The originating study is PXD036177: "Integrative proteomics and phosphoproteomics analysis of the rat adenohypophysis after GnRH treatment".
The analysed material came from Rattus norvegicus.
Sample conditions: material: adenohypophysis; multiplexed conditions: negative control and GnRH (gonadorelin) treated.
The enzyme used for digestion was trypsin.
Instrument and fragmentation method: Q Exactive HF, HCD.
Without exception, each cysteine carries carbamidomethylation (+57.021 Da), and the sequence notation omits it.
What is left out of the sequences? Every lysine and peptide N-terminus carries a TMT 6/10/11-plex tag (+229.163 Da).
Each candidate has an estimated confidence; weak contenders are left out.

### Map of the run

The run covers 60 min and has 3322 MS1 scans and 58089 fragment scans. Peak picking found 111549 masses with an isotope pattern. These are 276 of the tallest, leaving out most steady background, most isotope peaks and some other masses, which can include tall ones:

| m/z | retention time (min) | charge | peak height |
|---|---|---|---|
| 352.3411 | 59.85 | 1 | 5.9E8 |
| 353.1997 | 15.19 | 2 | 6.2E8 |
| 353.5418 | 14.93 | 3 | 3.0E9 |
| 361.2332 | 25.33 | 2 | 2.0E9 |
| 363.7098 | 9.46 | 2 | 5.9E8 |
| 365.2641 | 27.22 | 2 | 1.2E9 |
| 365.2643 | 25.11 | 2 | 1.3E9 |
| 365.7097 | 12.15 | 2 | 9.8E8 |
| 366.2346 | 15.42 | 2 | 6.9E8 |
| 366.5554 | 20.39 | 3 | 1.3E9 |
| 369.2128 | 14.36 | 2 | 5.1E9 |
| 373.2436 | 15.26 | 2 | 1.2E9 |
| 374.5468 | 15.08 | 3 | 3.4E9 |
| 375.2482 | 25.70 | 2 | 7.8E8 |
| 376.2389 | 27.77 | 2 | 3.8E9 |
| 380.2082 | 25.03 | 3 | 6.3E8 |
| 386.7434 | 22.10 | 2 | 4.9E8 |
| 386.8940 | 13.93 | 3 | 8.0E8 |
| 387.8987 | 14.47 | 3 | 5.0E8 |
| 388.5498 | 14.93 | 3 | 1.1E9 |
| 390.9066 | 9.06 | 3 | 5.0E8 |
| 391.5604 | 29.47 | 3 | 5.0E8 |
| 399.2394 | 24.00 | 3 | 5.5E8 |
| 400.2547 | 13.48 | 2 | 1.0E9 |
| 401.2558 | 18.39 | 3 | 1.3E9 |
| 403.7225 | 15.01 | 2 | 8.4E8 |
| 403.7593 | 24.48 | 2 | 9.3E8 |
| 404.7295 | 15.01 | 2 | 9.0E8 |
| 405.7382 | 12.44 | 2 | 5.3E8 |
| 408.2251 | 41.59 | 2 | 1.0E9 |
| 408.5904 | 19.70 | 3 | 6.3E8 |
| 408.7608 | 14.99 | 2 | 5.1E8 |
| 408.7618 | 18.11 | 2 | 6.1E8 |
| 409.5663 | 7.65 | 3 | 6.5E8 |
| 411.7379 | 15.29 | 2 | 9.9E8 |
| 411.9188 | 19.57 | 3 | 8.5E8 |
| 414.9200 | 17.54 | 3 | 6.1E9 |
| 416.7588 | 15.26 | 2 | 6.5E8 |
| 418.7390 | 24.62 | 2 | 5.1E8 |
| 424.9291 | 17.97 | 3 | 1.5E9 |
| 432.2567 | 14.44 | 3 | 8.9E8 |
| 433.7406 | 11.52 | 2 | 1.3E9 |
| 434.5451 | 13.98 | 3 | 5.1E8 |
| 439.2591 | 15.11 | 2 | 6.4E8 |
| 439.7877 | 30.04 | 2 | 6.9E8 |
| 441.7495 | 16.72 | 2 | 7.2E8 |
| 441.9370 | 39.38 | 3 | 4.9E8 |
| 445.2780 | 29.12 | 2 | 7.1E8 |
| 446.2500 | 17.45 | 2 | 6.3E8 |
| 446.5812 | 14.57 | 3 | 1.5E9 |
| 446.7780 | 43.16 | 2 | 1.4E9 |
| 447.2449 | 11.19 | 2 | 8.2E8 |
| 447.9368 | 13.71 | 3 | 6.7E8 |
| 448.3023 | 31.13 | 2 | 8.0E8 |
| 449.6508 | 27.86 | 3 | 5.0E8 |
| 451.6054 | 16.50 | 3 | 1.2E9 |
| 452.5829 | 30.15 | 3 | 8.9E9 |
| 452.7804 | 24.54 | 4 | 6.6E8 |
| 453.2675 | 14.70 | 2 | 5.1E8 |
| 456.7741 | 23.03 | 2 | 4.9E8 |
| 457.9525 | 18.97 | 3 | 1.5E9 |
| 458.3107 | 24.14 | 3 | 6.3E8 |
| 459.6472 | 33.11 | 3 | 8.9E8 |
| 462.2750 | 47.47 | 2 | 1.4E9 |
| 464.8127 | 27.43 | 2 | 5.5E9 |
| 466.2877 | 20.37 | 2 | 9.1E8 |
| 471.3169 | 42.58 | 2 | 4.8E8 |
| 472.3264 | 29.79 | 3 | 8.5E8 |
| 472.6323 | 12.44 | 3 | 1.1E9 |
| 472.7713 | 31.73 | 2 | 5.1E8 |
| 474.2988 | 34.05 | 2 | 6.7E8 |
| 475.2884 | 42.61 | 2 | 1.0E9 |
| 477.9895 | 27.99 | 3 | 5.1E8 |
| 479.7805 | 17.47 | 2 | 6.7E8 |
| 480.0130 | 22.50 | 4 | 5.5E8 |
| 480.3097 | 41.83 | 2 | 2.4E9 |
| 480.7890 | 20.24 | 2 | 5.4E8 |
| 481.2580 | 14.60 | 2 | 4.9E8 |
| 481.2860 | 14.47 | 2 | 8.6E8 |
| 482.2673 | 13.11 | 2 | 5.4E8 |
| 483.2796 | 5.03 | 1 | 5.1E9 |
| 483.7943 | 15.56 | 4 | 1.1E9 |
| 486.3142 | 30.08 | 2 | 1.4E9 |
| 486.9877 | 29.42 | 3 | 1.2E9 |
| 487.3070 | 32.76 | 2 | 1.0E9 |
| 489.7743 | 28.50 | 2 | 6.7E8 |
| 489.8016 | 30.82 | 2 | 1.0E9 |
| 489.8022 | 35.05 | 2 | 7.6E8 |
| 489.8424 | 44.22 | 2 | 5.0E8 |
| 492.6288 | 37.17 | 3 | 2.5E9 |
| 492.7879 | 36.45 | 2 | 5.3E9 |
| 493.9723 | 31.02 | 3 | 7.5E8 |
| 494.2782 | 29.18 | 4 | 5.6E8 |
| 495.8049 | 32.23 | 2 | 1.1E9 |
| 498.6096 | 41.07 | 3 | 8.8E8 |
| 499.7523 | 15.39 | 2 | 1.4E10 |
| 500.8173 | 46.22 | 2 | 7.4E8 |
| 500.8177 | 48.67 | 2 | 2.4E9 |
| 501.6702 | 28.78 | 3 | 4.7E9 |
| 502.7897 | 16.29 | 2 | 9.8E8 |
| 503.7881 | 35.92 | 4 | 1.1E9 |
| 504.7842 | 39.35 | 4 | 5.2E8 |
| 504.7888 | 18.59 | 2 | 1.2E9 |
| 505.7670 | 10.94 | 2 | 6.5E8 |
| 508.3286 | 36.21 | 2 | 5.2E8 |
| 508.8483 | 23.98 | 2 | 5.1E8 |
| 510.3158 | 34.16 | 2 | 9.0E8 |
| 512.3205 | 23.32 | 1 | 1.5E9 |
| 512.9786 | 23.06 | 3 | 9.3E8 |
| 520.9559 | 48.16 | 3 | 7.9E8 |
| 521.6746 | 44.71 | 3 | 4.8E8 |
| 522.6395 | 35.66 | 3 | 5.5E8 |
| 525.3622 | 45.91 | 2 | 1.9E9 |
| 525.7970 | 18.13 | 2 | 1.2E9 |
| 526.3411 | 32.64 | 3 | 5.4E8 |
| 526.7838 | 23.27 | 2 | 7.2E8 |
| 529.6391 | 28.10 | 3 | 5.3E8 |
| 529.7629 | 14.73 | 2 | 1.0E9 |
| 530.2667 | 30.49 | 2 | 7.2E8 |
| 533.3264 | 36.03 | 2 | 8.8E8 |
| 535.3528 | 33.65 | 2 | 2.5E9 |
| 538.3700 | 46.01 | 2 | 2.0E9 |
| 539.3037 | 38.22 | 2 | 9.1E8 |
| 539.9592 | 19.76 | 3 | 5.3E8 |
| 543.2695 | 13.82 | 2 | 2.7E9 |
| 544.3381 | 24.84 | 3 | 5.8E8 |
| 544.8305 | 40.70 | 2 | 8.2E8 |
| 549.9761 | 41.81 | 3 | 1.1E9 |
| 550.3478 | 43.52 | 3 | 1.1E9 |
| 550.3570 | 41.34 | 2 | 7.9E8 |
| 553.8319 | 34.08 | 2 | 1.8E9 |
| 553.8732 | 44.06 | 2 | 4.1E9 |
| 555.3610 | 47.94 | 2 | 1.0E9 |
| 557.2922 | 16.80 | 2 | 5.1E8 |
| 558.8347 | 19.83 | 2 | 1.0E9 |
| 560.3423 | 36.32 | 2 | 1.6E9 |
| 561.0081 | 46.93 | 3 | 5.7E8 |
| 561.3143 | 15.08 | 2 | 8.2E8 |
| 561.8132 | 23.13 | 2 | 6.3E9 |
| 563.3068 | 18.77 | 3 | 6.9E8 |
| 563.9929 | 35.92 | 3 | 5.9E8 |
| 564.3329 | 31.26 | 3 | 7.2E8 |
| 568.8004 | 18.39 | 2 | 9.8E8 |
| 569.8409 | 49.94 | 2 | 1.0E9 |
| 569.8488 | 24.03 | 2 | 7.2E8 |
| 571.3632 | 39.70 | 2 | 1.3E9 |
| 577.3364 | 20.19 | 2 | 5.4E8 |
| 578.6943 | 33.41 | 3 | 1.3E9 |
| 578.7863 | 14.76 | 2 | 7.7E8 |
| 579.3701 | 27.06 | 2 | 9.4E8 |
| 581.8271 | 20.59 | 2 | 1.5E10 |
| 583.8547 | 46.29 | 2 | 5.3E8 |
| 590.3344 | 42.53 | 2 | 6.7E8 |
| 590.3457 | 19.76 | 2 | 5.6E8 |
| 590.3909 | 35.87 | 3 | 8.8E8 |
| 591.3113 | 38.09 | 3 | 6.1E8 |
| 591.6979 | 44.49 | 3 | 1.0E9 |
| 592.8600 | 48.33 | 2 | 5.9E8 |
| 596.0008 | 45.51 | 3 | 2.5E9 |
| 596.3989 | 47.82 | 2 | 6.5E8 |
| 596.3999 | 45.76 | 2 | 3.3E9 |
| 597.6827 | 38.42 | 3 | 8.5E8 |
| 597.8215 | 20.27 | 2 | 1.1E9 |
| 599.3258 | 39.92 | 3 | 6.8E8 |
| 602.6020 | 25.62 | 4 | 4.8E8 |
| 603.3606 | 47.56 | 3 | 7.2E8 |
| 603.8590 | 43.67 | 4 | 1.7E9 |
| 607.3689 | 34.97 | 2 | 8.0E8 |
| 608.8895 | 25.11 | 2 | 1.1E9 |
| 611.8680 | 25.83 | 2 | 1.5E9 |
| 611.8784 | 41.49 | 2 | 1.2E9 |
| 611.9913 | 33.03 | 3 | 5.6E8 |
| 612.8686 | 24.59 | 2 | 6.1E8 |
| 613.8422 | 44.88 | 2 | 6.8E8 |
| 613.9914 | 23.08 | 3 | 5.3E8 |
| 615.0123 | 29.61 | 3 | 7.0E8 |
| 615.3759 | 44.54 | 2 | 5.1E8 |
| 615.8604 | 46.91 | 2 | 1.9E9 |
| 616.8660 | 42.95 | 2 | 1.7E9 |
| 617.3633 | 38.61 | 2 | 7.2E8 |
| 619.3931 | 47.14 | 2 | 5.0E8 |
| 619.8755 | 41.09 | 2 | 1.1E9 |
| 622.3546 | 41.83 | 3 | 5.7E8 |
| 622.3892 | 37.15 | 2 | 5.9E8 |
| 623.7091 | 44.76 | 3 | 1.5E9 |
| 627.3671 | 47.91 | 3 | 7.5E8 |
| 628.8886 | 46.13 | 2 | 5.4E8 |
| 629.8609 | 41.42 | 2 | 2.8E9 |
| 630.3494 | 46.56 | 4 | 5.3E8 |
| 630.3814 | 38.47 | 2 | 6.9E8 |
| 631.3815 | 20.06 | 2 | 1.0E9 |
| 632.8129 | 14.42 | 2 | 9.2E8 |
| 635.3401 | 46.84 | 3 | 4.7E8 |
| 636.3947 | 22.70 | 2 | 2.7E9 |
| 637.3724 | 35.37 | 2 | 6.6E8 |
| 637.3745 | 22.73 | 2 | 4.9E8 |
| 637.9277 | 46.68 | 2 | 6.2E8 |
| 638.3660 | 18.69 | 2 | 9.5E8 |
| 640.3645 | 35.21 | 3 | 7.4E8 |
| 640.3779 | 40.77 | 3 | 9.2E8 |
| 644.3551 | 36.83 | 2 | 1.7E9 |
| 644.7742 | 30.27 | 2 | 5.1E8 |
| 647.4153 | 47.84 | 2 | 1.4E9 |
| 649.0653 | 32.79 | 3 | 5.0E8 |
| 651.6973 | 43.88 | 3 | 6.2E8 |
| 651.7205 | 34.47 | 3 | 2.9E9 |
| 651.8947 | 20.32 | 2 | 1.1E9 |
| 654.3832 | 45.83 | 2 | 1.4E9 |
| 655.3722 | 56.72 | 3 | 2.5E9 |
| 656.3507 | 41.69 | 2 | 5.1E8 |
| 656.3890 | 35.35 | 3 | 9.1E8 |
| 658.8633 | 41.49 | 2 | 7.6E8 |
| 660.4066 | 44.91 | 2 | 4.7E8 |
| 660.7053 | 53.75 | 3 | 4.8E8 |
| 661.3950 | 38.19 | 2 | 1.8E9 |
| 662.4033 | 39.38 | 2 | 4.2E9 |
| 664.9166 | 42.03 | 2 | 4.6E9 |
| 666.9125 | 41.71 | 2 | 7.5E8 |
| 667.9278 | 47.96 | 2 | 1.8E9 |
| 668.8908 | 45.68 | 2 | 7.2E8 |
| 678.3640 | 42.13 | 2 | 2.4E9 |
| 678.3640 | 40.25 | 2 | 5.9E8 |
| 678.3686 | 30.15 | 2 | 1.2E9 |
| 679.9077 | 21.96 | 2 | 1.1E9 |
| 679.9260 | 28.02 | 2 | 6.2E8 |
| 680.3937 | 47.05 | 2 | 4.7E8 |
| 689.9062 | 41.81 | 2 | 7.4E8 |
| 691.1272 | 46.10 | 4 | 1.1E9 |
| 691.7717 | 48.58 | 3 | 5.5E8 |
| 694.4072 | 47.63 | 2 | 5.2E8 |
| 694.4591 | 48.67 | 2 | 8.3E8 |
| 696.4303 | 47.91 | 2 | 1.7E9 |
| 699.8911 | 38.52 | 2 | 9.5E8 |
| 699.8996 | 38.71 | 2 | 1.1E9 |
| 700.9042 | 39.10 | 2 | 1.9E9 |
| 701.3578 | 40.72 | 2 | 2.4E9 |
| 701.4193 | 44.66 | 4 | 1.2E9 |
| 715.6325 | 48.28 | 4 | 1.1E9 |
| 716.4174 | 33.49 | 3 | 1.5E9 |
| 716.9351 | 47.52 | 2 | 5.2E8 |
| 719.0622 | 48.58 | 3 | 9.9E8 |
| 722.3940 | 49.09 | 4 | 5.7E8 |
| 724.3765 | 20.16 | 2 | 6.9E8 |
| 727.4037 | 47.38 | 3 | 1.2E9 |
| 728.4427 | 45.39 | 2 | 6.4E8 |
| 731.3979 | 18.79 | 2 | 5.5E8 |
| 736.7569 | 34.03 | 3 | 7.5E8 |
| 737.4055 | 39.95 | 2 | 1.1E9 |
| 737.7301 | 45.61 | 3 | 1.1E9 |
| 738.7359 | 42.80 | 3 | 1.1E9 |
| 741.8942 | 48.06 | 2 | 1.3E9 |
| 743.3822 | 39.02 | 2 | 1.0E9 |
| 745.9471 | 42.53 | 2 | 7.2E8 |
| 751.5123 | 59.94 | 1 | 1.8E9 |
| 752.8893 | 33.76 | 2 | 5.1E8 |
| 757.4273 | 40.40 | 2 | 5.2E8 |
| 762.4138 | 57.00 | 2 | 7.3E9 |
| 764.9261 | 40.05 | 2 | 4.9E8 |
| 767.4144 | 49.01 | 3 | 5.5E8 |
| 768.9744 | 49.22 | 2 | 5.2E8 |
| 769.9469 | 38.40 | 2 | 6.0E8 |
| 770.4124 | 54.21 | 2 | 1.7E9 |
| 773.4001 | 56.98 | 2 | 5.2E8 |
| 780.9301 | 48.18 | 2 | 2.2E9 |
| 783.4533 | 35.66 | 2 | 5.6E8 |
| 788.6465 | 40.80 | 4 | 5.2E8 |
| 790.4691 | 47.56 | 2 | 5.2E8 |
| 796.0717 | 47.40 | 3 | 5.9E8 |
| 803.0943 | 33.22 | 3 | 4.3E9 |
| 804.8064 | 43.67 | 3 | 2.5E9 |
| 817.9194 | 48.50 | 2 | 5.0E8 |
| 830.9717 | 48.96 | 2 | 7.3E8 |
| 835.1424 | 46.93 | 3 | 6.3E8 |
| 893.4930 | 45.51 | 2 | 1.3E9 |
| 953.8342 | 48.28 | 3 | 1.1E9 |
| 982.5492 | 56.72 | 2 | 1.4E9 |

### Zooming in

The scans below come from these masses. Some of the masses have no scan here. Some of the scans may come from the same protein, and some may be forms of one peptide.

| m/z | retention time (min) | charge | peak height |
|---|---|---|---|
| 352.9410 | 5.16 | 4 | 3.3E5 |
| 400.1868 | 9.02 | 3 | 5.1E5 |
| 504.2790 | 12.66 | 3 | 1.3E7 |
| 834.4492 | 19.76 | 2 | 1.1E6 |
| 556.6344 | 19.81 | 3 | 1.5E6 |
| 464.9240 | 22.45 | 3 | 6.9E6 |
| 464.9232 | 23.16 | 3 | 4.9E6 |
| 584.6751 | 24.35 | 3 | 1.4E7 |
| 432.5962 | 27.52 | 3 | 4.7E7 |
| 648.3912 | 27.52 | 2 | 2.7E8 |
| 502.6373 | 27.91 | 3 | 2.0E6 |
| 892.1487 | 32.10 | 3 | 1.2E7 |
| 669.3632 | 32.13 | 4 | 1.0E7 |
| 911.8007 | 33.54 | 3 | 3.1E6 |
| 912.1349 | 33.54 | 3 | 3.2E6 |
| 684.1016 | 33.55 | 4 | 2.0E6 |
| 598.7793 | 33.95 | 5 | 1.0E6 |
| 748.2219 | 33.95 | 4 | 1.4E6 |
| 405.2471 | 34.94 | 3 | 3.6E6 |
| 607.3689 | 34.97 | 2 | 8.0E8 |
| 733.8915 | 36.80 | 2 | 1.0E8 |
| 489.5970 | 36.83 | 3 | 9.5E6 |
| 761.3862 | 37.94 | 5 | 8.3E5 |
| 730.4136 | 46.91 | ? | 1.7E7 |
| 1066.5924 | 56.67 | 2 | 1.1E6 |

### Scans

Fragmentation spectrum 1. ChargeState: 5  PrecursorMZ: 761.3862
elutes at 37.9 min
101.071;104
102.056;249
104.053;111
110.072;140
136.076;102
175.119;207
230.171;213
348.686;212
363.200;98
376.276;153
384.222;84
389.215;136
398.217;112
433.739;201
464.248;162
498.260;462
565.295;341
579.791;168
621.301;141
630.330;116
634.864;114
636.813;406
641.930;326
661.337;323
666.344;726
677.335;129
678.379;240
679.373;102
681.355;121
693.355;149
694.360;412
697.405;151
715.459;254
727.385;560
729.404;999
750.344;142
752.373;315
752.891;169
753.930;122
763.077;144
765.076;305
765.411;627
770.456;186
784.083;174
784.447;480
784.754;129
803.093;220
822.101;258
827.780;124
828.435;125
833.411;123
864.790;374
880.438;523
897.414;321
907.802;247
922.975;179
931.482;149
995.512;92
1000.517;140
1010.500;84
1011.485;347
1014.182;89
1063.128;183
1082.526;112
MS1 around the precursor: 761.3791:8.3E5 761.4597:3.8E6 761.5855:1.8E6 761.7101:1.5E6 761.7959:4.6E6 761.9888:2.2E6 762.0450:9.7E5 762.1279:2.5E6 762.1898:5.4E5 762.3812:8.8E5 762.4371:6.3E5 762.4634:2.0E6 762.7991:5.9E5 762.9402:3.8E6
Call: TERPVNSAALSPNYDHVVLGGGQEAMDVTTTSTR (confidence 98%)
Peak labels: 175.12 y1+ +R; 363.20 y3+ +ST; 464.25 y4+ +T; 565.30 y5+ +T; 666.34 y6+ +T; 765.41 y7+ +V; 880.44 y8+ +D; 1011.49 y9+ +M; 1082.53 y10+ +A; 634.86 b10++; 678.38 b11++ +S; 922.98 b15++; 661.34 b16+++ +H; 694.36 b17+++ +V; 727.39 b18+++ +V; 765.08 b19+++ +L; 784.08 b20+++ +G; 803.09 b21+++ +G; 822.10 b22+++ +G; 864.79 b23+++ +Q; 907.80 b24+++ +E; 931.48 b25+++ +A; 101.07 imm(Q); 102.06 imm(E); 104.05 imm(M); 110.07 imm(H); 136.08 imm(Y); 230.17 cleaved tag

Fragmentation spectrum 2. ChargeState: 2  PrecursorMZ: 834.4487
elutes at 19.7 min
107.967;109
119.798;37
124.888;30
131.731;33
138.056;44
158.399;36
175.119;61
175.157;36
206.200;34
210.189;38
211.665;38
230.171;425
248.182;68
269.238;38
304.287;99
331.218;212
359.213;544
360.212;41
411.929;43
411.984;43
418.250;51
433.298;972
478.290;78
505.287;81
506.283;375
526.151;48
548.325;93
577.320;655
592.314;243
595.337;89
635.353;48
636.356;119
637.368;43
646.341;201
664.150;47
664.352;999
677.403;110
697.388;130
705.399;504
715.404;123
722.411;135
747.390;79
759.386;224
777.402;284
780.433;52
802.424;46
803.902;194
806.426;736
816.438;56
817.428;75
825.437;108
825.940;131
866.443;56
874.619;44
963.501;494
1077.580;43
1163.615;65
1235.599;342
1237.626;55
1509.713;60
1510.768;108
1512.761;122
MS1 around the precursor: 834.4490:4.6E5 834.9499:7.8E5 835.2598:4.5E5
Call: TSSSLPSGSSN[Deamidated]GK (confidence 99%)
Peak labels: 433.30 y2+ +GK; 548.33 y3+ +N[Deamidated]; 635.35 y4+ +S; 866.44 y7+ +SGS; 963.50 y8+ +P; 1163.62 y10+ +SL; 331.22 b1+ +T; 418.25 b2+ +S; 505.29 b3+ +S; 592.31 b4+ +S; 705.40 b5+ +L; 1235.60 b11+; 677.40 a5+; 825.44 precursor-H2O++; 825.94 precursor-NH3++; 230.17 cleaved tag

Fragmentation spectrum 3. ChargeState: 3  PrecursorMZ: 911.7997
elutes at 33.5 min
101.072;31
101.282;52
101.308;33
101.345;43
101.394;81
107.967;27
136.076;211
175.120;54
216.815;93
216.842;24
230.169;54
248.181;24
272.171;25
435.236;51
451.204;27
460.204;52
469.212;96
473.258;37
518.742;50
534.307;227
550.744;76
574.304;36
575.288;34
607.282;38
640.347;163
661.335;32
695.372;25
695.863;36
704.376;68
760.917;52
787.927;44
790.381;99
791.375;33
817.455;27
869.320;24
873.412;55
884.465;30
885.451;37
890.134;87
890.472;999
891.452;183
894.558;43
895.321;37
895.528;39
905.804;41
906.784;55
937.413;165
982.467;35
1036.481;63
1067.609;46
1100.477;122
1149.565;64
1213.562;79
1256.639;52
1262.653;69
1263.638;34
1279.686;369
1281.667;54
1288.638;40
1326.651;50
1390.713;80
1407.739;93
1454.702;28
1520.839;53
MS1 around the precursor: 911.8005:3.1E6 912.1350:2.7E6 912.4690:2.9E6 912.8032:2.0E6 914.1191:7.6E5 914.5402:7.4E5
Call: GGETSEM[Oxidation]YLIQPDTSSKPYR (confidence 99%)
Peak labels: 175.12 y1+ +R; 435.24 y3+ +PY; 1067.61 y7+; 534.31 y7++; 1279.69 y9+ +PD; 640.35 y9++; 1407.74 y10+ +Q; 704.38 y10++; 1520.84 y11+ +I; 760.92 y11++; 817.46 y12++ +L; 473.26 b3+ +GGE; 574.30 b4+ +T; 661.34 b5+ +S; 790.38 b6+ +E; 937.41 b7+ +M[Oxidation]; 1100.48 b8+ +Y; 1213.56 b9+ +L; 1326.65 b10+ +I; 1454.70 b11+ +Q; 1262.65 y9-NH3+; 1390.71 y10-NH3+; 695.37 y10-H2O++; 695.86 y10-NH3++; 890.47 y13-NH3++; 873.41 b7-CH4SO+; 1036.48 b8-CH4SO+; 1149.57 b9-CH4SO+; 905.80 precursor-H2O+++; 101.07 imm(Q); 136.08 imm(Y); 230.17 cleaved tag

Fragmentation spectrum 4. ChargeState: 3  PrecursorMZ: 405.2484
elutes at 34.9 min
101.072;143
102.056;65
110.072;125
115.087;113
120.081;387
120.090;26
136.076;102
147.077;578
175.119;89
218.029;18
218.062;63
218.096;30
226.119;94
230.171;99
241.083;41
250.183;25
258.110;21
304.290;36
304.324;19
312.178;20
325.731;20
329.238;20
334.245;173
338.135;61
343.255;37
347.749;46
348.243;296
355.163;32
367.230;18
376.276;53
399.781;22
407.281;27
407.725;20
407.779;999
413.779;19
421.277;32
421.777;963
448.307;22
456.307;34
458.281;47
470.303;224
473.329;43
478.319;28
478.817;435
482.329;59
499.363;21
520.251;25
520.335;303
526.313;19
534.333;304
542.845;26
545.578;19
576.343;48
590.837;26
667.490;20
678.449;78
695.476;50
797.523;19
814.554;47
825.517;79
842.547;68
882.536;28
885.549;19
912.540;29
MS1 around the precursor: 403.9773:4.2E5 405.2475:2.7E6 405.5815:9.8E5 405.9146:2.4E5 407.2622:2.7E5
Call: IRPVFPQQ (confidence 99%)
Peak labels: 147.08 y1+ +Q; 343.26 b1+ +I; 250.18 b2++ +R; 695.48 b4+ +PV; 348.24 b4++; 842.55 b5+ +F; 421.78 b5++; 470.30 b6++ +P; 534.33 b7++ +Q; 258.11 y2-NH3+; 355.16 y3-NH3+; 482.33 b2-NH3+; 678.45 b4-NH3+; 825.52 b5-NH3+; 814.55 a5+; 226.12 int PQ; 101.07 imm(Q); 120.08 imm(F); 230.17 cleaved tag

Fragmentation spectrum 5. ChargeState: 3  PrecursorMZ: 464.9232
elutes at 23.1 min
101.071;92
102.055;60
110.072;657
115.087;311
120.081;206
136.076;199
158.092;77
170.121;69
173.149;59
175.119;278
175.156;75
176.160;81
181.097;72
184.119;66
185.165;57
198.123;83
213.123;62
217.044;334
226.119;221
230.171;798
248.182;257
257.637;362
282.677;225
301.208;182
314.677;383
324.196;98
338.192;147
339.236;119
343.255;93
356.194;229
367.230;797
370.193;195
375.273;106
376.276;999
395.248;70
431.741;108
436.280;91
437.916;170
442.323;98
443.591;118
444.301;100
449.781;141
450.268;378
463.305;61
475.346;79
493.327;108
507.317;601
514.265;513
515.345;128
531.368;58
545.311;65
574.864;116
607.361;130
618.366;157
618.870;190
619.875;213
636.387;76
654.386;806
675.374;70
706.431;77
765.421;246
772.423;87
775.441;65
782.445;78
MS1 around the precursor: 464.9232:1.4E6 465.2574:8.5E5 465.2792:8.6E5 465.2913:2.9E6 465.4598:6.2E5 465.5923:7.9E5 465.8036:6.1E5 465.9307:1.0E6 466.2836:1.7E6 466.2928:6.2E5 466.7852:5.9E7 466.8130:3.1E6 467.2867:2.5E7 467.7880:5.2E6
Call: HM[Oxidation]PQFMK (confidence 99%)
Peak labels: 376.28 y1+ +K; 507.32 y2+ +M; 654.39 y3+ +F; 782.45 y4+ +Q; 367.23 b1+ +H; 184.12 b1++; 514.27 b2+ +M[Oxidation]; 257.64 b2++; 370.19 b4++ +PQ; 765.42 y4-NH3+; 431.74 y5-NH3++; 450.27 b2-CH4SO+; 339.24 a1+; 443.59 precursor-CH4SO+++; 198.12 int PQ-CO; 226.12 int PQ; 101.07 imm(Q); 110.07 imm(H); 120.08 imm(F); 230.17 cleaved tag

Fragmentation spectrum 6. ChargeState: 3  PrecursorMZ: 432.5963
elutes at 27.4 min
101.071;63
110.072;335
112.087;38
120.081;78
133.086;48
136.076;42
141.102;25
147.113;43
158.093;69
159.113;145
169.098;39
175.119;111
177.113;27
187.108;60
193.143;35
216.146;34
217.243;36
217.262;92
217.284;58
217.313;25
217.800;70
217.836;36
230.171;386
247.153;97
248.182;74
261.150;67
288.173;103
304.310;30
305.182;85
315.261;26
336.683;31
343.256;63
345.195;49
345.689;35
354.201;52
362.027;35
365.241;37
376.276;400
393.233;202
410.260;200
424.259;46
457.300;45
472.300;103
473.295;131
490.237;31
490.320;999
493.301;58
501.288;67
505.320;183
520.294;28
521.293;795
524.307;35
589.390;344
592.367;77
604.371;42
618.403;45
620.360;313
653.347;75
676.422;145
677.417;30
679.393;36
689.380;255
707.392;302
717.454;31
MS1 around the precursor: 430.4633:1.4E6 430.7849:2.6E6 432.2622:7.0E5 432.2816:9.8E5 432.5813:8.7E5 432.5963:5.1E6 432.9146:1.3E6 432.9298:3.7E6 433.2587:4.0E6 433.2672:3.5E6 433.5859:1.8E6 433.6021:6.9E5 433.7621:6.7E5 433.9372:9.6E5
Call: YQVSVNK (confidence 99%)
Peak labels: 376.28 y1+ +K; 490.32 y2+ +N; 589.39 y3+ +V; 676.42 y4+ +S; 393.23 b1+ +Y; 521.29 b2+ +Q; 620.36 b3+ +V; 707.39 b4+ +S; 473.30 y2-NH3+; 689.38 b4-H2O+; 365.24 a1+; 493.30 a2+; 592.37 a3+; 159.11 int VS-CO; 169.10 int VS-H2O; 187.11 int VS; 101.07 imm(Q); 136.08 imm(Y); 230.17 cleaved tag

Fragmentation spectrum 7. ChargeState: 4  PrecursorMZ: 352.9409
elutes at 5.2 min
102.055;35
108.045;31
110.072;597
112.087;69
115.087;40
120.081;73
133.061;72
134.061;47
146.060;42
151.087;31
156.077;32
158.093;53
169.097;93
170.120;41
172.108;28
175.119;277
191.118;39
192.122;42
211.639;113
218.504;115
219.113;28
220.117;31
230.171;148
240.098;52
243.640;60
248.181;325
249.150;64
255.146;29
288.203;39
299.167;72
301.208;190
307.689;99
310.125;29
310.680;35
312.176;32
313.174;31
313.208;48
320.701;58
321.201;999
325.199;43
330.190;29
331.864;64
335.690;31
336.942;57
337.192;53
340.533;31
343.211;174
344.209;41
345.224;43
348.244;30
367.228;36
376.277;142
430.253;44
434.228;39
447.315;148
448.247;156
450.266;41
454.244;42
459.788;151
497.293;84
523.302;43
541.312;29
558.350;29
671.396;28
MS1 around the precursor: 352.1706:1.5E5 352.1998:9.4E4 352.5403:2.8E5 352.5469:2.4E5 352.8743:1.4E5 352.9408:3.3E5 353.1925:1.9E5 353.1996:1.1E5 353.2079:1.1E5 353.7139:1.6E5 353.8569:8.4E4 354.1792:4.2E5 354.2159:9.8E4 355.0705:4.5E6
Compared with scan 5, the neutral mass is about 15.99 Da heavier. Shared peaks include scan 5's b1+ and y1+. Moved by the same mass: scan 5's y2+ to 523.30.
Call: HM[Oxidation]PQFM[Oxidation]K (confidence 90%)
Peak labels: 376.28 y1+ +K; 523.30 y2+ +M[Oxidation]; 335.69 y3++ +F; 448.25 y5++ +PQ; 367.23 b1+ +H; 450.27 b2-CH4SO+; 336.94 precursor-CH4SO++++; 110.07 imm(H); 120.08 imm(F); 230.17 cleaved tag; 337.19 precursor-CH4SO++++ iso1

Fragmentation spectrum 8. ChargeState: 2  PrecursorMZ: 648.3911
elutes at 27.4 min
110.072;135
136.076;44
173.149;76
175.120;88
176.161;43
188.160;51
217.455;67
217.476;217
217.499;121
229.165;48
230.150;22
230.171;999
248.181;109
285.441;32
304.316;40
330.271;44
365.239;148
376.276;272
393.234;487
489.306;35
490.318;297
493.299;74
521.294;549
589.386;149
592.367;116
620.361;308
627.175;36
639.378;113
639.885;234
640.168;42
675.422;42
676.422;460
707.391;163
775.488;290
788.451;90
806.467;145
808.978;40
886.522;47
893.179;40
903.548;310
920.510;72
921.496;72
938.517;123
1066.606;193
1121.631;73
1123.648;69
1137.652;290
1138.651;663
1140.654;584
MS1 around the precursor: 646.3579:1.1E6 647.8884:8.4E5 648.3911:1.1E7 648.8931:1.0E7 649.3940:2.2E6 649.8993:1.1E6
The same neutral mass as scan 6, in a different charge state and at about the same time. The peaks in common include scan 6's b1+, b2+, b3+, b4+, y1+, y2+, y3+ and y4+.
Call: YQVSVNK (confidence 99%)
Peak labels: 376.28 y1+ +K; 490.32 y2+ +N; 589.39 y3+ +V; 676.42 y4+ +S; 775.49 y5+ +V; 903.55 y6+ +Q; 393.23 b1+ +Y; 521.29 b2+ +Q; 620.36 b3+ +V; 707.39 b4+ +S; 806.47 b5+ +V; 920.51 b6+ +N; 886.52 y6-NH3+; 788.45 b5-H2O+; 365.24 a1+; 493.30 a2+; 592.37 a3+; 639.38 precursor-H2O++; 639.89 precursor-NH3++; 136.08 imm(Y); 230.17 cleaved tag

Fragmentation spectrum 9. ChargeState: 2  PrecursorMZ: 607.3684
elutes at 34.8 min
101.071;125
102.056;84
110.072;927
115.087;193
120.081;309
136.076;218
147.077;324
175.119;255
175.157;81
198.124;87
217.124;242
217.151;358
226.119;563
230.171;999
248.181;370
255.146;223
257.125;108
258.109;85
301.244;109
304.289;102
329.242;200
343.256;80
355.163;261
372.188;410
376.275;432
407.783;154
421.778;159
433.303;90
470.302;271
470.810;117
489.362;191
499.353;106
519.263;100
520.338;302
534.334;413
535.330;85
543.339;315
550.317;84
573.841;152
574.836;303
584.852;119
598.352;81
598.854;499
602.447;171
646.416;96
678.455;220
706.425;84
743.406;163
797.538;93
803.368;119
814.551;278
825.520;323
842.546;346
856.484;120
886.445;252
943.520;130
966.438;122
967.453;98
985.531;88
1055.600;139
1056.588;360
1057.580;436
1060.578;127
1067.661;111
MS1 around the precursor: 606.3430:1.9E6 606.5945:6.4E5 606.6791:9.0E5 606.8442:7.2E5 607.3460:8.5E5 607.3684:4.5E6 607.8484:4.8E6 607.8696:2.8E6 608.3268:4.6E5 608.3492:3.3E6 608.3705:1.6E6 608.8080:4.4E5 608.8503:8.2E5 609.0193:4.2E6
Same neutral mass as scan 4, at another charge and at about the same time. Shared peaks include scan 4's b1+, b5+, b5++, b6++, b7++ and y1+.
Call: IRPVFPQQ (confidence 98%)
Peak labels: 147.08 y1+ +Q; 372.19 y3+ +PQ; 519.26 y4+ +F; 343.26 b1+ +I; 499.35 b2+ +R; 842.55 b5+ +PVF; 421.78 b5++; 470.30 b6++ +P; 1067.66 b7+ +Q; 534.33 b7++; 257.13 y2-H2O+; 258.11 y2-NH3+; 355.16 y3-NH3+; 678.46 b4-NH3+; 825.52 b5-NH3+; 814.55 a5+; 598.85 precursor-NH3++; 101.07 imm(Q); 120.08 imm(F); 230.17 cleaved tag

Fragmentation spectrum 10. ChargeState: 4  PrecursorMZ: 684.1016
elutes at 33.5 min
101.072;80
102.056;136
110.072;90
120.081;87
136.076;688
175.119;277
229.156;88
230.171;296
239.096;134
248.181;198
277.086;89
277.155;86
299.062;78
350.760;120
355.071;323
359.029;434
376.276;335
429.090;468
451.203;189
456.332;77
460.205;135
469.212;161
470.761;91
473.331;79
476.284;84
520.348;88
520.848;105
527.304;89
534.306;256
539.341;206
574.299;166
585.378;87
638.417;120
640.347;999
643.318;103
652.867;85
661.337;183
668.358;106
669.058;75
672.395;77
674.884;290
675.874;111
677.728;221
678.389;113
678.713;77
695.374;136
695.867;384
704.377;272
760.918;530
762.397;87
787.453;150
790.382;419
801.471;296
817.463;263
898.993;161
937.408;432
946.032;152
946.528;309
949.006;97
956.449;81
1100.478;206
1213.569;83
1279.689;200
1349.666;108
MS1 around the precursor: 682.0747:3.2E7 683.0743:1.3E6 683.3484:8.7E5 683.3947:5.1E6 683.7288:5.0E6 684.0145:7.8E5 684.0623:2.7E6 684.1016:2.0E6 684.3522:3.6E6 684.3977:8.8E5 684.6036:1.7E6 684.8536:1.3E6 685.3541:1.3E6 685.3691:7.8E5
Same neutral mass as scan 3, at another charge and at about the same time. Recurring here: scan 3's b9+, y1+, y7++, y9+, y9++, y10++, y11++ and y12++.
Call: GGETSEM[Oxidation]YLIQPDTSSKPYR (confidence 99%)
Peak labels: 175.12 y1+ +R; 534.31 y7++; 1279.69 y9+ +PD; 640.35 y9++; 704.38 y10++ +Q; 760.92 y11++ +I; 817.46 y12++ +L; 898.99 y13++ +Y; 574.30 b4+; 661.34 b5+ +S; 790.38 b6+ +E; 937.41 b7+ +M[Oxidation]; 1100.48 b8+ +Y; 1213.57 b9+ +L; 695.37 y10-H2O++; 695.87 y10-NH3++; 277.09 int EM[Oxidation]; 277.16 int YL; 101.07 imm(Q); 102.06 imm(E); 136.08 imm(Y); 230.17 cleaved tag

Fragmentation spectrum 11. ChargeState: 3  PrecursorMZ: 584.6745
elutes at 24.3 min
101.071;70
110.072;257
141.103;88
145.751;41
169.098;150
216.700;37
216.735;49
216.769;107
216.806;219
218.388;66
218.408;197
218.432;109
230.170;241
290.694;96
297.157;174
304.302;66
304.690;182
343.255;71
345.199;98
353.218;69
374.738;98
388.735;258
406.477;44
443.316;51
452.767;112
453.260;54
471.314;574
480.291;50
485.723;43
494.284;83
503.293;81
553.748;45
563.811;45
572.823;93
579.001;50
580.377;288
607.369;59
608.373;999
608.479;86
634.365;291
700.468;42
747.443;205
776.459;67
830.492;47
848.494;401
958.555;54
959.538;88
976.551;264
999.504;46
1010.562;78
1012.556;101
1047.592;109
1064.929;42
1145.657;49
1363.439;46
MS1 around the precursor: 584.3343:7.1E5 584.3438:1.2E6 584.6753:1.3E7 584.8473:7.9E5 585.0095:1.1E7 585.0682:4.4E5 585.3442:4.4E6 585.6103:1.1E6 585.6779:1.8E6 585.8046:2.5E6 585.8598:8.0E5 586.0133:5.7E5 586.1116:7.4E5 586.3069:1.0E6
Call: LQHPAQTLKEE (confidence 99%)
Peak labels: 634.37 y3+ +KEE; 747.44 y4+ +L; 848.49 y5+ +T; 976.55 y6+ +Q; 1047.59 y7+ +A; 572.82 y8++ +P; 343.26 b1+ +L; 471.31 b2+ +Q; 608.37 b3+ +H; 304.69 b3++; 353.22 b4++ +P; 776.46 b5+ +A; 388.74 b5++; 452.77 b6++ +Q; 503.29 b7++ +T; 830.49 y5-H2O+; 958.56 y6-H2O+; 959.54 y6-NH3+; 563.81 y8-H2O++; 494.28 b7-H2O++; 443.32 a2+; 580.38 a3+; 579.00 precursor-NH3+++; 141.10 int PA-CO; 169.10 int PA; 297.16 int PAQ; 101.07 imm(Q); 110.07 imm(H); 230.17 cleaved tag

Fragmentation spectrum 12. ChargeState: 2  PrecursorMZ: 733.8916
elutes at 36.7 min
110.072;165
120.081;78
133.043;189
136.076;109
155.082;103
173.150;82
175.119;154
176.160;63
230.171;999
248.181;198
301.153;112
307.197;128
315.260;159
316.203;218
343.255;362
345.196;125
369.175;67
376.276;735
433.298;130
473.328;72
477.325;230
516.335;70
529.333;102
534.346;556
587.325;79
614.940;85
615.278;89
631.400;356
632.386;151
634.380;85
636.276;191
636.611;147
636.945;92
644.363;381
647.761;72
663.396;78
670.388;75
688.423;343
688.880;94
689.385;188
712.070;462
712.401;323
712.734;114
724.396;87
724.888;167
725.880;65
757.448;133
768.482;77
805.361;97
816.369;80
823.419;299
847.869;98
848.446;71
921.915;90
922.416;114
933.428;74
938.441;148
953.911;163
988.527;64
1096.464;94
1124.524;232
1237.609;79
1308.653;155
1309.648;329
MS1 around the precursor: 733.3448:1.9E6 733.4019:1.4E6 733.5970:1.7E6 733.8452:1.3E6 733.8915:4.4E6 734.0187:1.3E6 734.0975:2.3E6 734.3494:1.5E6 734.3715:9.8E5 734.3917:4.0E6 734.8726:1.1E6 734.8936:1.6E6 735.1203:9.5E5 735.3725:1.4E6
Call: LWDCETGK (confidence 99%)
Peak labels: 376.28 y1+ +K; 433.30 y2+ +G; 534.35 y3+ +T; 663.40 y4+ +E; 823.42 y5+ +C; 938.44 y6+ +D; 1124.52 y7+ +W; 343.26 b1+ +L; 529.33 b2+ +W; 644.36 b3+ +D; 933.43 b5+ +CE; 516.34 y3-H2O+; 315.26 a1+; 724.89 precursor-H2O++; 133.04 imm(C(cam)); 230.17 cleaved tag

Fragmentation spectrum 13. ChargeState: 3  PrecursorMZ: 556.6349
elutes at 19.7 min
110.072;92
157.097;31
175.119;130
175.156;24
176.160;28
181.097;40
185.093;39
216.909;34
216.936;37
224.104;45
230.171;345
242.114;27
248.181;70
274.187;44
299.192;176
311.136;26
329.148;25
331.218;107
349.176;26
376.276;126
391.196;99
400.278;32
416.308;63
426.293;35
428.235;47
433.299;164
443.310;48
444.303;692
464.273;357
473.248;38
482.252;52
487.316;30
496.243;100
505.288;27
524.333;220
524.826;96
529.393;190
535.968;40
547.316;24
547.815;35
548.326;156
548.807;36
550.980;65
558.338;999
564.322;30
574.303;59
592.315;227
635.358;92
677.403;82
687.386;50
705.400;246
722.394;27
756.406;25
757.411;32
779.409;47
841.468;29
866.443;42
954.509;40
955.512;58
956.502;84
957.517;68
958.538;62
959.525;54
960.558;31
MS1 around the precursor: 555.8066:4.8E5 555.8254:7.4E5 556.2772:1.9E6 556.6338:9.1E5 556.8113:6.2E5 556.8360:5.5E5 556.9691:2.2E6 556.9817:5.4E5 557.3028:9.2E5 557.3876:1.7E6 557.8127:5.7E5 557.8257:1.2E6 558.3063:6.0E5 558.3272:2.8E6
Same neutral mass as scan 2, at another charge and at about the same time. The peaks in common include that scan's b1+, b3+, b4+, b5+, y2+, y3+, y4+ and y7+.
Call: TSSSLPSGSSN[Deamidated]GK (confidence 99%)
Peak labels: 376.28 y1+ +K; 433.30 y2+ +G; 548.33 y3+ +N[Deamidated]; 635.36 y4+ +S; 722.39 y5+ +S; 779.41 y6+ +G; 866.44 y7+ +S; 482.25 y8++ +P; 331.22 b1+ +T; 505.29 b3+ +SS; 592.32 b4+ +S; 705.40 b5+ +L; 473.25 y8-H2O++; 574.30 b4-H2O+; 687.39 b5-H2O+; 564.32 a4+; 677.40 a5+; 224.10 int PSG-H2O; 242.11 int PSG; 329.15 int PSGS; 230.17 cleaved tag

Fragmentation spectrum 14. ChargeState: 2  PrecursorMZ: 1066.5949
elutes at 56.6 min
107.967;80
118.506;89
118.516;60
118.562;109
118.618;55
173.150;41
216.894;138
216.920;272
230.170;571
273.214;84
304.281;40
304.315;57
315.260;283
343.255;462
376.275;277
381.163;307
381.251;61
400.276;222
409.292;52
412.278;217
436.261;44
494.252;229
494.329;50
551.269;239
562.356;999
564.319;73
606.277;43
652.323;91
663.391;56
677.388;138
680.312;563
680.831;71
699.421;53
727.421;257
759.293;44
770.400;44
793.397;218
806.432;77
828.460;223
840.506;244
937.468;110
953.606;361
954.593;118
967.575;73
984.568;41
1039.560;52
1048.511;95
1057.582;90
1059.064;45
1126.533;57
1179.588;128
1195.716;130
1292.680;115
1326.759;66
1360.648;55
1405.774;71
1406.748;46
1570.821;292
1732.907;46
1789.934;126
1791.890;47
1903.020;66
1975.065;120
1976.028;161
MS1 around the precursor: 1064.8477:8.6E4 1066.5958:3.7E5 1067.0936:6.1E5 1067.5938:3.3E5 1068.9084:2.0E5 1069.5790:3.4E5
Call: IGPTELLIEMEDWK (confidence 99%)
Peak labels: 376.28 y1+ +K; 562.36 y2+ +W; 677.39 y3+ +D; 806.43 y4+ +E; 937.47 y5+ +M; 1179.59 y7+ +IE; 1292.68 y8+ +L; 1405.77 y9+ +L; 1732.91 y12+ +PTE; 1789.93 y13+ +G; 343.26 b1+ +I; 400.28 b2+ +G; 727.42 b5+ +PTE; 840.51 b6+ +L; 1195.72 b9+ +LIE; 1326.76 b10+ +M; 1570.82 b12+ +ED; 315.26 a1+; 699.42 a5+; 1057.58 precursor-H2O++; 230.17 cleaved tag

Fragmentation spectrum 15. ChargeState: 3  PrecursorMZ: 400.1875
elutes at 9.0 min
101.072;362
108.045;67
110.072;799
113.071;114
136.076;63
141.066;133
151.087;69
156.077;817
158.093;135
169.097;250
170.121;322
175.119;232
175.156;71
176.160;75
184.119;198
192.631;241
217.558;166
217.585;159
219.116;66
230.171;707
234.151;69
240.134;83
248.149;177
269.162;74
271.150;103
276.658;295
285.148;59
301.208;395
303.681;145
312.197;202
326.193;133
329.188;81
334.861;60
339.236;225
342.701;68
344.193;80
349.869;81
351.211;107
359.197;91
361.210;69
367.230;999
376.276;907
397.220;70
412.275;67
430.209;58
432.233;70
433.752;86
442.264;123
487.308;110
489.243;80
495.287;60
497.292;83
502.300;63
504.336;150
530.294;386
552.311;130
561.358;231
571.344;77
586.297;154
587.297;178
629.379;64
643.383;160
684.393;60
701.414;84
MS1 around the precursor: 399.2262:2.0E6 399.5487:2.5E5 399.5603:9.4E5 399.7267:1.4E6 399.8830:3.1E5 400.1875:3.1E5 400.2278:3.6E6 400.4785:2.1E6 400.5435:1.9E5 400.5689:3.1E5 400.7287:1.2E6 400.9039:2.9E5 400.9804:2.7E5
Call: unknown

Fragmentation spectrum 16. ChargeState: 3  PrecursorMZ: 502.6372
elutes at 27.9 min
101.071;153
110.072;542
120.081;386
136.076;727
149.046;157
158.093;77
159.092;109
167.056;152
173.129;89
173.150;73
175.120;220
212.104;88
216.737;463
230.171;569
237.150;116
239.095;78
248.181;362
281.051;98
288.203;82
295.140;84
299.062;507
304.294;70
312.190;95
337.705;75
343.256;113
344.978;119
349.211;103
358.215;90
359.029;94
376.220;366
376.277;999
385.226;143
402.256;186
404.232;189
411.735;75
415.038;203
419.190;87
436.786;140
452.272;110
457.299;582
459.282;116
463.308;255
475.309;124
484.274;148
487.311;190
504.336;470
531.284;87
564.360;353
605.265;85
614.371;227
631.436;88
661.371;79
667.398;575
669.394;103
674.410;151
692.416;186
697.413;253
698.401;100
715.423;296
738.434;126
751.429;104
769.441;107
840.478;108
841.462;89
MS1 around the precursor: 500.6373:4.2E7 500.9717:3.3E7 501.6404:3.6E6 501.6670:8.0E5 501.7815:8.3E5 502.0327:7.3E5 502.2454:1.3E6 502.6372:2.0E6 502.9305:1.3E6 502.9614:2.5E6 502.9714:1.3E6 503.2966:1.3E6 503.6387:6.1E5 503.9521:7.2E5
Call: SSPITVQTSK (confidence 99%)
Peak labels: 376.28 y1+ +K; 463.31 y2+ +S; 564.36 y3+ +T; 692.42 y4+ +Q; 404.23 b2+ +SS; 614.37 b4+ +PI; 715.42 b5+ +T; 674.41 y4-H2O+; 337.71 y4-H2O++; 697.41 b5-H2O+; 312.19 int PIT; 101.07 imm(Q); 230.17 cleaved tag
Probable co-eluting peptide: INPNTAYQK (3+, m/z 502.96): 457.30 b2+; 504.34 y2+; 667.40 y3+; 738.43 y4+; 769.44 b5+; 840.48 b6+

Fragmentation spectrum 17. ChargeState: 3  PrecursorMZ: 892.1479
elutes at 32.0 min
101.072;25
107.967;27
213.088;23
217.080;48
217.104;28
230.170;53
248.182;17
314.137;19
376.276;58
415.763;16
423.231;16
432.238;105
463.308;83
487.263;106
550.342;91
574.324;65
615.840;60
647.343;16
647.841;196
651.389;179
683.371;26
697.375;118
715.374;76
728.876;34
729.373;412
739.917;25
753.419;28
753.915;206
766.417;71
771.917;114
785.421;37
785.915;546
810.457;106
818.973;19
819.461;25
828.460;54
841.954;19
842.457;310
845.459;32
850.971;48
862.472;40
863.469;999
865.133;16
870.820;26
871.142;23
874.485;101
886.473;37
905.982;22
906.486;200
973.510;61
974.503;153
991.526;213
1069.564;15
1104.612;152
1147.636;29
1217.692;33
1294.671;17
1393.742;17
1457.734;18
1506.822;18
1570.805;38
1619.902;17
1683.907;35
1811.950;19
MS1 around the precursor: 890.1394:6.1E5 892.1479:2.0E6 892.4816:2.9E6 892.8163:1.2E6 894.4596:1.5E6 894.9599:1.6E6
Call: KGGETSEM[Oxidation]YLIQPDTSSK (confidence 99%)
Peak labels: 376.28 y1+ +K; 463.31 y2+ +S; 550.34 y3+ +S; 651.39 y4+ +T; 766.42 y5+ +D; 863.47 y6+ +P; 432.24 y6++; 991.53 y7+ +Q; 1104.61 y8+ +I; 1217.69 y9+ +L; 415.76 b4++; 1147.64 b7+ +TSE; 574.32 b7++; 1294.67 b8+ +M[Oxidation]; 647.84 b8++; 1457.73 b9+ +Y; 729.37 b9++; 785.92 b10++ +L; 1683.91 b11+ +I; 842.46 b11++; 1811.95 b12+ +Q; 906.49 b12++; 845.46 y6-H2O+; 423.23 y6-H2O++; 973.51 y7-H2O+; 974.50 y7-NH3+; 487.26 y7-H2O++; 1393.74 b9-CH4SO+; 1506.82 b10-CH4SO+; 1619.90 b11-CH4SO+; 870.82 precursor-CH4SO+++; 886.47 precursor-NH3+++; 213.09 int PD; 314.14 int PDT; 101.07 imm(Q); 230.17 cleaved tag

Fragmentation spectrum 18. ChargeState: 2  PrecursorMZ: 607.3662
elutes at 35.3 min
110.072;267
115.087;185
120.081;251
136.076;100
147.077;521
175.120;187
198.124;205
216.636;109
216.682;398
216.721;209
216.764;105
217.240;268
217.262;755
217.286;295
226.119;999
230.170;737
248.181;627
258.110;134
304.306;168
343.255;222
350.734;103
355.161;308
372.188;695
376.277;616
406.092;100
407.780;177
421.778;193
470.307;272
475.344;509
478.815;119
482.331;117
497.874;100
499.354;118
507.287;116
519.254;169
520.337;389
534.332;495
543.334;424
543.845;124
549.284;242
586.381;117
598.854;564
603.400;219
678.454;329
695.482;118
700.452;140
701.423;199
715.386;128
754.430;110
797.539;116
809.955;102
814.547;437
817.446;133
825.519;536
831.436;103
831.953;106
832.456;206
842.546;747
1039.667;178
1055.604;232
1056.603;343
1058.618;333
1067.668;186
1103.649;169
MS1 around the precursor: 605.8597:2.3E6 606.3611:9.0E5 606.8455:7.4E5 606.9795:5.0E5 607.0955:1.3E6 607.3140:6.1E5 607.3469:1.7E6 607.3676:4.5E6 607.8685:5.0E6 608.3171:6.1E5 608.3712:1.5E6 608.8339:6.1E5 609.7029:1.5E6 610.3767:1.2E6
Same precursor as scan 9. Recurring here: scan 9's b5+, b5++, b6++, b7+, b7++, y1+, y3+ and y4+.
Call: IRPVFPQQ (confidence 99%)
Peak labels: 147.08 y1+ +Q; 372.19 y3+ +PQ; 519.25 y4+ +F; 715.39 y6+ +PV; 343.26 b1+ +I; 499.35 b2+ +R; 695.48 b4+ +PV; 842.55 b5+ +F; 421.78 b5++; 470.31 b6++ +P; 1067.67 b7+ +Q; 534.33 b7++; 258.11 y2-NH3+; 355.16 y3-NH3+; 482.33 b2-NH3+; 678.45 b4-NH3+; 825.52 b5-NH3+; 814.55 a5+; 1039.67 a7+; 598.85 precursor-NH3++; 120.08 imm(F); 230.17 cleaved tag

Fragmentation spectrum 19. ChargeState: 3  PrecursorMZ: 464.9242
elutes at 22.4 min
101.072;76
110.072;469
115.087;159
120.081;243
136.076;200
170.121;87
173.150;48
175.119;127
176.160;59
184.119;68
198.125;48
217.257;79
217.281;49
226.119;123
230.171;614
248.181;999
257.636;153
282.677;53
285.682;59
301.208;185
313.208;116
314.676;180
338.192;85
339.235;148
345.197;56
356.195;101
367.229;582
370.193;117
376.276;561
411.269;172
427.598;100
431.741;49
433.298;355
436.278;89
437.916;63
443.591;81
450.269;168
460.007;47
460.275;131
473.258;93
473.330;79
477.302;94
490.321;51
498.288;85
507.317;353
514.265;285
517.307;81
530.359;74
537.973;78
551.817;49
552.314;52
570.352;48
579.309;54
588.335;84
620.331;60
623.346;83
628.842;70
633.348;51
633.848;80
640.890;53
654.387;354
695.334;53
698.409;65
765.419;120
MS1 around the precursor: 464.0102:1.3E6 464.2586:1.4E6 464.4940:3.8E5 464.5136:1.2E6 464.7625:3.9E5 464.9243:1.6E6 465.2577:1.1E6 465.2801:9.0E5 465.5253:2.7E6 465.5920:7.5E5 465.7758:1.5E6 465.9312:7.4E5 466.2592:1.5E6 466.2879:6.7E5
The same precursor as scan 5. Recurring here: scan 5's b1+, b1++, b2+, b2++, b4++, y1+, y2+ and y3+.
Call: HM[Oxidation]PQFMK (confidence 99%)
Peak labels: 376.28 y1+ +K; 507.32 y2+ +M; 654.39 y3+ +F; 367.23 b1+ +H; 184.12 b1++; 514.27 b2+ +M[Oxidation]; 257.64 b2++; 370.19 b4++ +PQ; 765.42 y4-NH3+; 431.74 y5-NH3++; 450.27 b2-CH4SO+; 339.24 a1+; 443.59 precursor-CH4SO+++; 101.07 imm(Q); 110.07 imm(H); 120.08 imm(F); 230.17 cleaved tag

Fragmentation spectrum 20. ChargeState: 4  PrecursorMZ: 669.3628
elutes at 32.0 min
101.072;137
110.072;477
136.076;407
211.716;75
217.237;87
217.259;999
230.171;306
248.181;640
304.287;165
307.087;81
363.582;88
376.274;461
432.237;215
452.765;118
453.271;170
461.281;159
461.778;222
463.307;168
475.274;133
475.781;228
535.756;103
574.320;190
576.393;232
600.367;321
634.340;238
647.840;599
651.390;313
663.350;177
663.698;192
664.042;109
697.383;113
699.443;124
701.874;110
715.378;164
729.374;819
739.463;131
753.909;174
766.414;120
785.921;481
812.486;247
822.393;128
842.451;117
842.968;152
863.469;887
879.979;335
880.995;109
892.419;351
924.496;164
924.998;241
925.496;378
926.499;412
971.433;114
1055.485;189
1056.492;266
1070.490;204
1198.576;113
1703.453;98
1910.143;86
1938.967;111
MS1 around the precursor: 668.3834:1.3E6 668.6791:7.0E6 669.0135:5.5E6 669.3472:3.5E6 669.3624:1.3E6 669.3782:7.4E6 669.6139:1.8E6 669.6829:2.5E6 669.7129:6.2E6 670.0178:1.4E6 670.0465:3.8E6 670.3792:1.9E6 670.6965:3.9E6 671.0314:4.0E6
The same neutral mass as scan 17, in a different charge state and at about the same time. The peaks in common include that scan's b10++, b11++, y1+, y2+, y4+, y5+, y6+ and y6++.
Call: KGGETSEM[Oxidation]YLIQPDTSSK (confidence 99%)
Peak labels: 376.27 y1+ +K; 463.31 y2+ +S; 651.39 y4+ +TS; 766.41 y5+ +D; 863.47 y6+ +P; 432.24 y6++; 574.32 b7++; 647.84 b8++ +M[Oxidation]; 729.37 b9++ +Y; 785.92 b10++ +L; 842.45 b11++ +I; 101.07 imm(Q); 136.08 imm(Y); 230.17 cleaved tag

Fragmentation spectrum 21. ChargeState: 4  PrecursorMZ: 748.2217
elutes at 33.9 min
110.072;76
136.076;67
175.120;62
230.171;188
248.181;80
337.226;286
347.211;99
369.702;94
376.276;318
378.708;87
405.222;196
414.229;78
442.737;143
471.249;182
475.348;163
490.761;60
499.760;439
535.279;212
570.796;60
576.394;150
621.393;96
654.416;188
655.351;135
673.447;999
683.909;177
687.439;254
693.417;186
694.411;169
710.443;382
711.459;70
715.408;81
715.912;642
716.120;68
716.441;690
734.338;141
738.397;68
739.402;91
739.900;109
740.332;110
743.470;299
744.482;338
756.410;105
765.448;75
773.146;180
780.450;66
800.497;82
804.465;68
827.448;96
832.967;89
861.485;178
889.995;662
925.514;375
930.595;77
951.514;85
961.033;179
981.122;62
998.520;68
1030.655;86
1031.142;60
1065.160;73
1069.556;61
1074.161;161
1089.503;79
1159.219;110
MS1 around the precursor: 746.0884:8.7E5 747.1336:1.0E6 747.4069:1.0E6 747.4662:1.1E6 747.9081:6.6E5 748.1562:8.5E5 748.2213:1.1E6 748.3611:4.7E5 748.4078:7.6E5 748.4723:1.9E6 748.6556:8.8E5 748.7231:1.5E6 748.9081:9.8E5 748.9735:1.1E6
Call: TQKPPQKPAPTVVSVAPTVK (confidence 90%)
Peak labels: 376.28 y1+ +K; 475.35 y2+ +V; 576.39 y3+ +T; 673.45 y4+ +P; 337.23 y4++; 744.48 y5+ +A; 930.60 y7+ +SV; 621.39 b11+++; 981.12 b12++ +V; 654.42 b12+++; 1030.66 b13++ +V; 687.44 b13+++; 1074.16 b14++ +S; 716.44 b14+++; 1159.22 b16++ +VA; 773.15 b16+++; 1065.16 b14-H2O++; 230.17 cleaved tag

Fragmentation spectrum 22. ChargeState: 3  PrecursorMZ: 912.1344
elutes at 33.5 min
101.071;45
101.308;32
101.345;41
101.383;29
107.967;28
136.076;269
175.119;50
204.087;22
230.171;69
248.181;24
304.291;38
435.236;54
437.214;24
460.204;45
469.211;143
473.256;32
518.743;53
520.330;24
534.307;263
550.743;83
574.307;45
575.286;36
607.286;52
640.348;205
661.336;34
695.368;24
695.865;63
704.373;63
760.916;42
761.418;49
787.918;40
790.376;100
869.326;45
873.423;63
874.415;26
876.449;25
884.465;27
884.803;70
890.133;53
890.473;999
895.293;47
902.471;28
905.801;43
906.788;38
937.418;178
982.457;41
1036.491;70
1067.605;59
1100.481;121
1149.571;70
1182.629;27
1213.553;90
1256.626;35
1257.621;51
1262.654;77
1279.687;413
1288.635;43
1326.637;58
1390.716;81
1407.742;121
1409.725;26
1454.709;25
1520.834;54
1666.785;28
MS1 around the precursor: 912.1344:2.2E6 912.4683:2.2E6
Call: GGETSEM[Oxidation]YLIQPDTSSKPYR via the M+1 peak (confidence 99%)
Peak labels: 175.12 y1+ +R; 435.24 y3+ +PY; 1067.61 y7+; 534.31 y7++; 1182.63 y8+ +D; 1279.69 y9+ +P; 640.35 y9++; 1407.74 y10+ +Q; 704.37 y10++; 1520.83 y11+ +I; 760.92 y11++; 473.26 b3+ +GGE; 574.31 b4+ +T; 661.34 b5+ +S; 790.38 b6+ +E; 937.42 b7+ +M[Oxidation]; 1100.48 b8+ +Y; 1213.55 b9+ +L; 1326.64 b10+ +I; 1454.71 b11+ +Q; 1666.79 b13+ +PD; 1262.65 y9-NH3+; 1390.72 y10-NH3+; 695.37 y10-H2O++; 695.87 y10-NH3++; 890.47 y13-NH3++; 905.80 precursor-H2O+++; 101.07 imm(Q); 136.08 imm(Y); 230.17 cleaved tag; 761.42 y11++ iso1

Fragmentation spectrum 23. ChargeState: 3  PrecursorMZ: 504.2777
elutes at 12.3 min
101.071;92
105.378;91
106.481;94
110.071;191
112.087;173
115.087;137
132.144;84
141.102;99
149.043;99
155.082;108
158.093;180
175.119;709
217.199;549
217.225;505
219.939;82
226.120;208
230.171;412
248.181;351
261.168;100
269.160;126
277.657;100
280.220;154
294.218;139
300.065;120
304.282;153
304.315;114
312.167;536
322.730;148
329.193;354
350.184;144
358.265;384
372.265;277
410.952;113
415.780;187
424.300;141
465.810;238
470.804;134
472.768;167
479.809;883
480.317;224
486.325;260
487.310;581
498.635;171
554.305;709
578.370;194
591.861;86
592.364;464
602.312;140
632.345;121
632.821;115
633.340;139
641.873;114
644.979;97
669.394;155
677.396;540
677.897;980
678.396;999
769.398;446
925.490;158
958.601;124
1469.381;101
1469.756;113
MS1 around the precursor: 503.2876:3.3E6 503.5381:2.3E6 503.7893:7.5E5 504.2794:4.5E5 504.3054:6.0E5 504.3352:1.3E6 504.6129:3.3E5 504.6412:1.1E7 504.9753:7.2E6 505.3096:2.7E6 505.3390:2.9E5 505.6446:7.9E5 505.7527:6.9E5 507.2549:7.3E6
Call: none found

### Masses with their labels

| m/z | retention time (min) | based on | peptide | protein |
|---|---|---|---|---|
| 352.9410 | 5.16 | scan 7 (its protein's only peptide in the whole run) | HM[Oxidation]PQFM[Oxidation]K | Rexo2 (rests on one peptide) |
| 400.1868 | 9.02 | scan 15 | unlabelled | - |
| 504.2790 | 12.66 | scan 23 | unlabelled | - |
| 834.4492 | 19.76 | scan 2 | TSSSLPSGSSN[Deamidated]GK | Ints12 |
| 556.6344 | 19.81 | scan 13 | TSSSLPSGSSN[Deamidated]GK | Ints12 |
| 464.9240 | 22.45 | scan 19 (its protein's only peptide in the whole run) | HM[Oxidation]PQFMK | Rexo2 (rests on one peptide) |
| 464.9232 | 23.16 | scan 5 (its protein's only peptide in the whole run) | HM[Oxidation]PQFMK | Rexo2 (rests on one peptide) |
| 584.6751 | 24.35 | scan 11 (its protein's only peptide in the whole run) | LQHPAQTLKEE | Mfsd10 (rests on one peptide) |
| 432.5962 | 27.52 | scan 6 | YQVSVNK | Fgb |
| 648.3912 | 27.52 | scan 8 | YQVSVNK | Fgb |
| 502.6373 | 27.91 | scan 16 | SSPITVQTSK | Ints12 |
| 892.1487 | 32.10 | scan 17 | KGGETSEM[Oxidation]YLIQPDTSSK | Fgb |
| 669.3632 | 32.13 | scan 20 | KGGETSEM[Oxidation]YLIQPDTSSK | Fgb |
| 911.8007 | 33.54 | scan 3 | GGETSEM[Oxidation]YLIQPDTSSKPYR | Fgb |
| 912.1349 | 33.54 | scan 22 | GGETSEM[Oxidation]YLIQPDTSSKPYR via the M+1 peak | Fgb |
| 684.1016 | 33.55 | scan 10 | GGETSEM[Oxidation]YLIQPDTSSKPYR | Fgb |
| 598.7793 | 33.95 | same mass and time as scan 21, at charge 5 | TQKPPQKPAPTVVSVAPTVK | Ints12 |
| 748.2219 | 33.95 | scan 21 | TQKPPQKPAPTVVSVAPTVK | Ints12 |
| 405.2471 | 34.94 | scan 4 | IRPVFPQQ | Fgb |
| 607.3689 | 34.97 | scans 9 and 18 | IRPVFPQQ | Fgb |
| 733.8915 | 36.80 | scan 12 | LWDCETGK | Eif3i |
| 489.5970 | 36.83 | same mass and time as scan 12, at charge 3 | LWDCETGK | Eif3i |
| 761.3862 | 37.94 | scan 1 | TERPVNSAALSPNYDHVVLGGGQEAMDVTTTSTR | Eif3i |
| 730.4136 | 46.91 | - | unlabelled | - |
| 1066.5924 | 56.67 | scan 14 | IGPTELLIEMEDWK | Fgb |

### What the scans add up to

- Scans 1 and 12: 2 peptides of Eukaryotic translation initiation factor 3 subunit I (Eif3i, B0BNA7). These scans cover residues 78-85 and 228-261 of its 325 residues.
- Scans 2, 13, 16 and 21: 3 peptides of Integrator complex subunit 12 (Ints12, Q68FR3). These scans cover residues 73-85, 126-135 and 222-241 of its 461 residues.
- Scans 3, 4, 6, 8, 9, 10, 14, 17, 18, 20 and 22: 5 peptides of Fibrinogen beta chain (Fgb, P14480). These scans cover residues 235-255, 323-336, 356-362 and 472-479 of its 479 residues.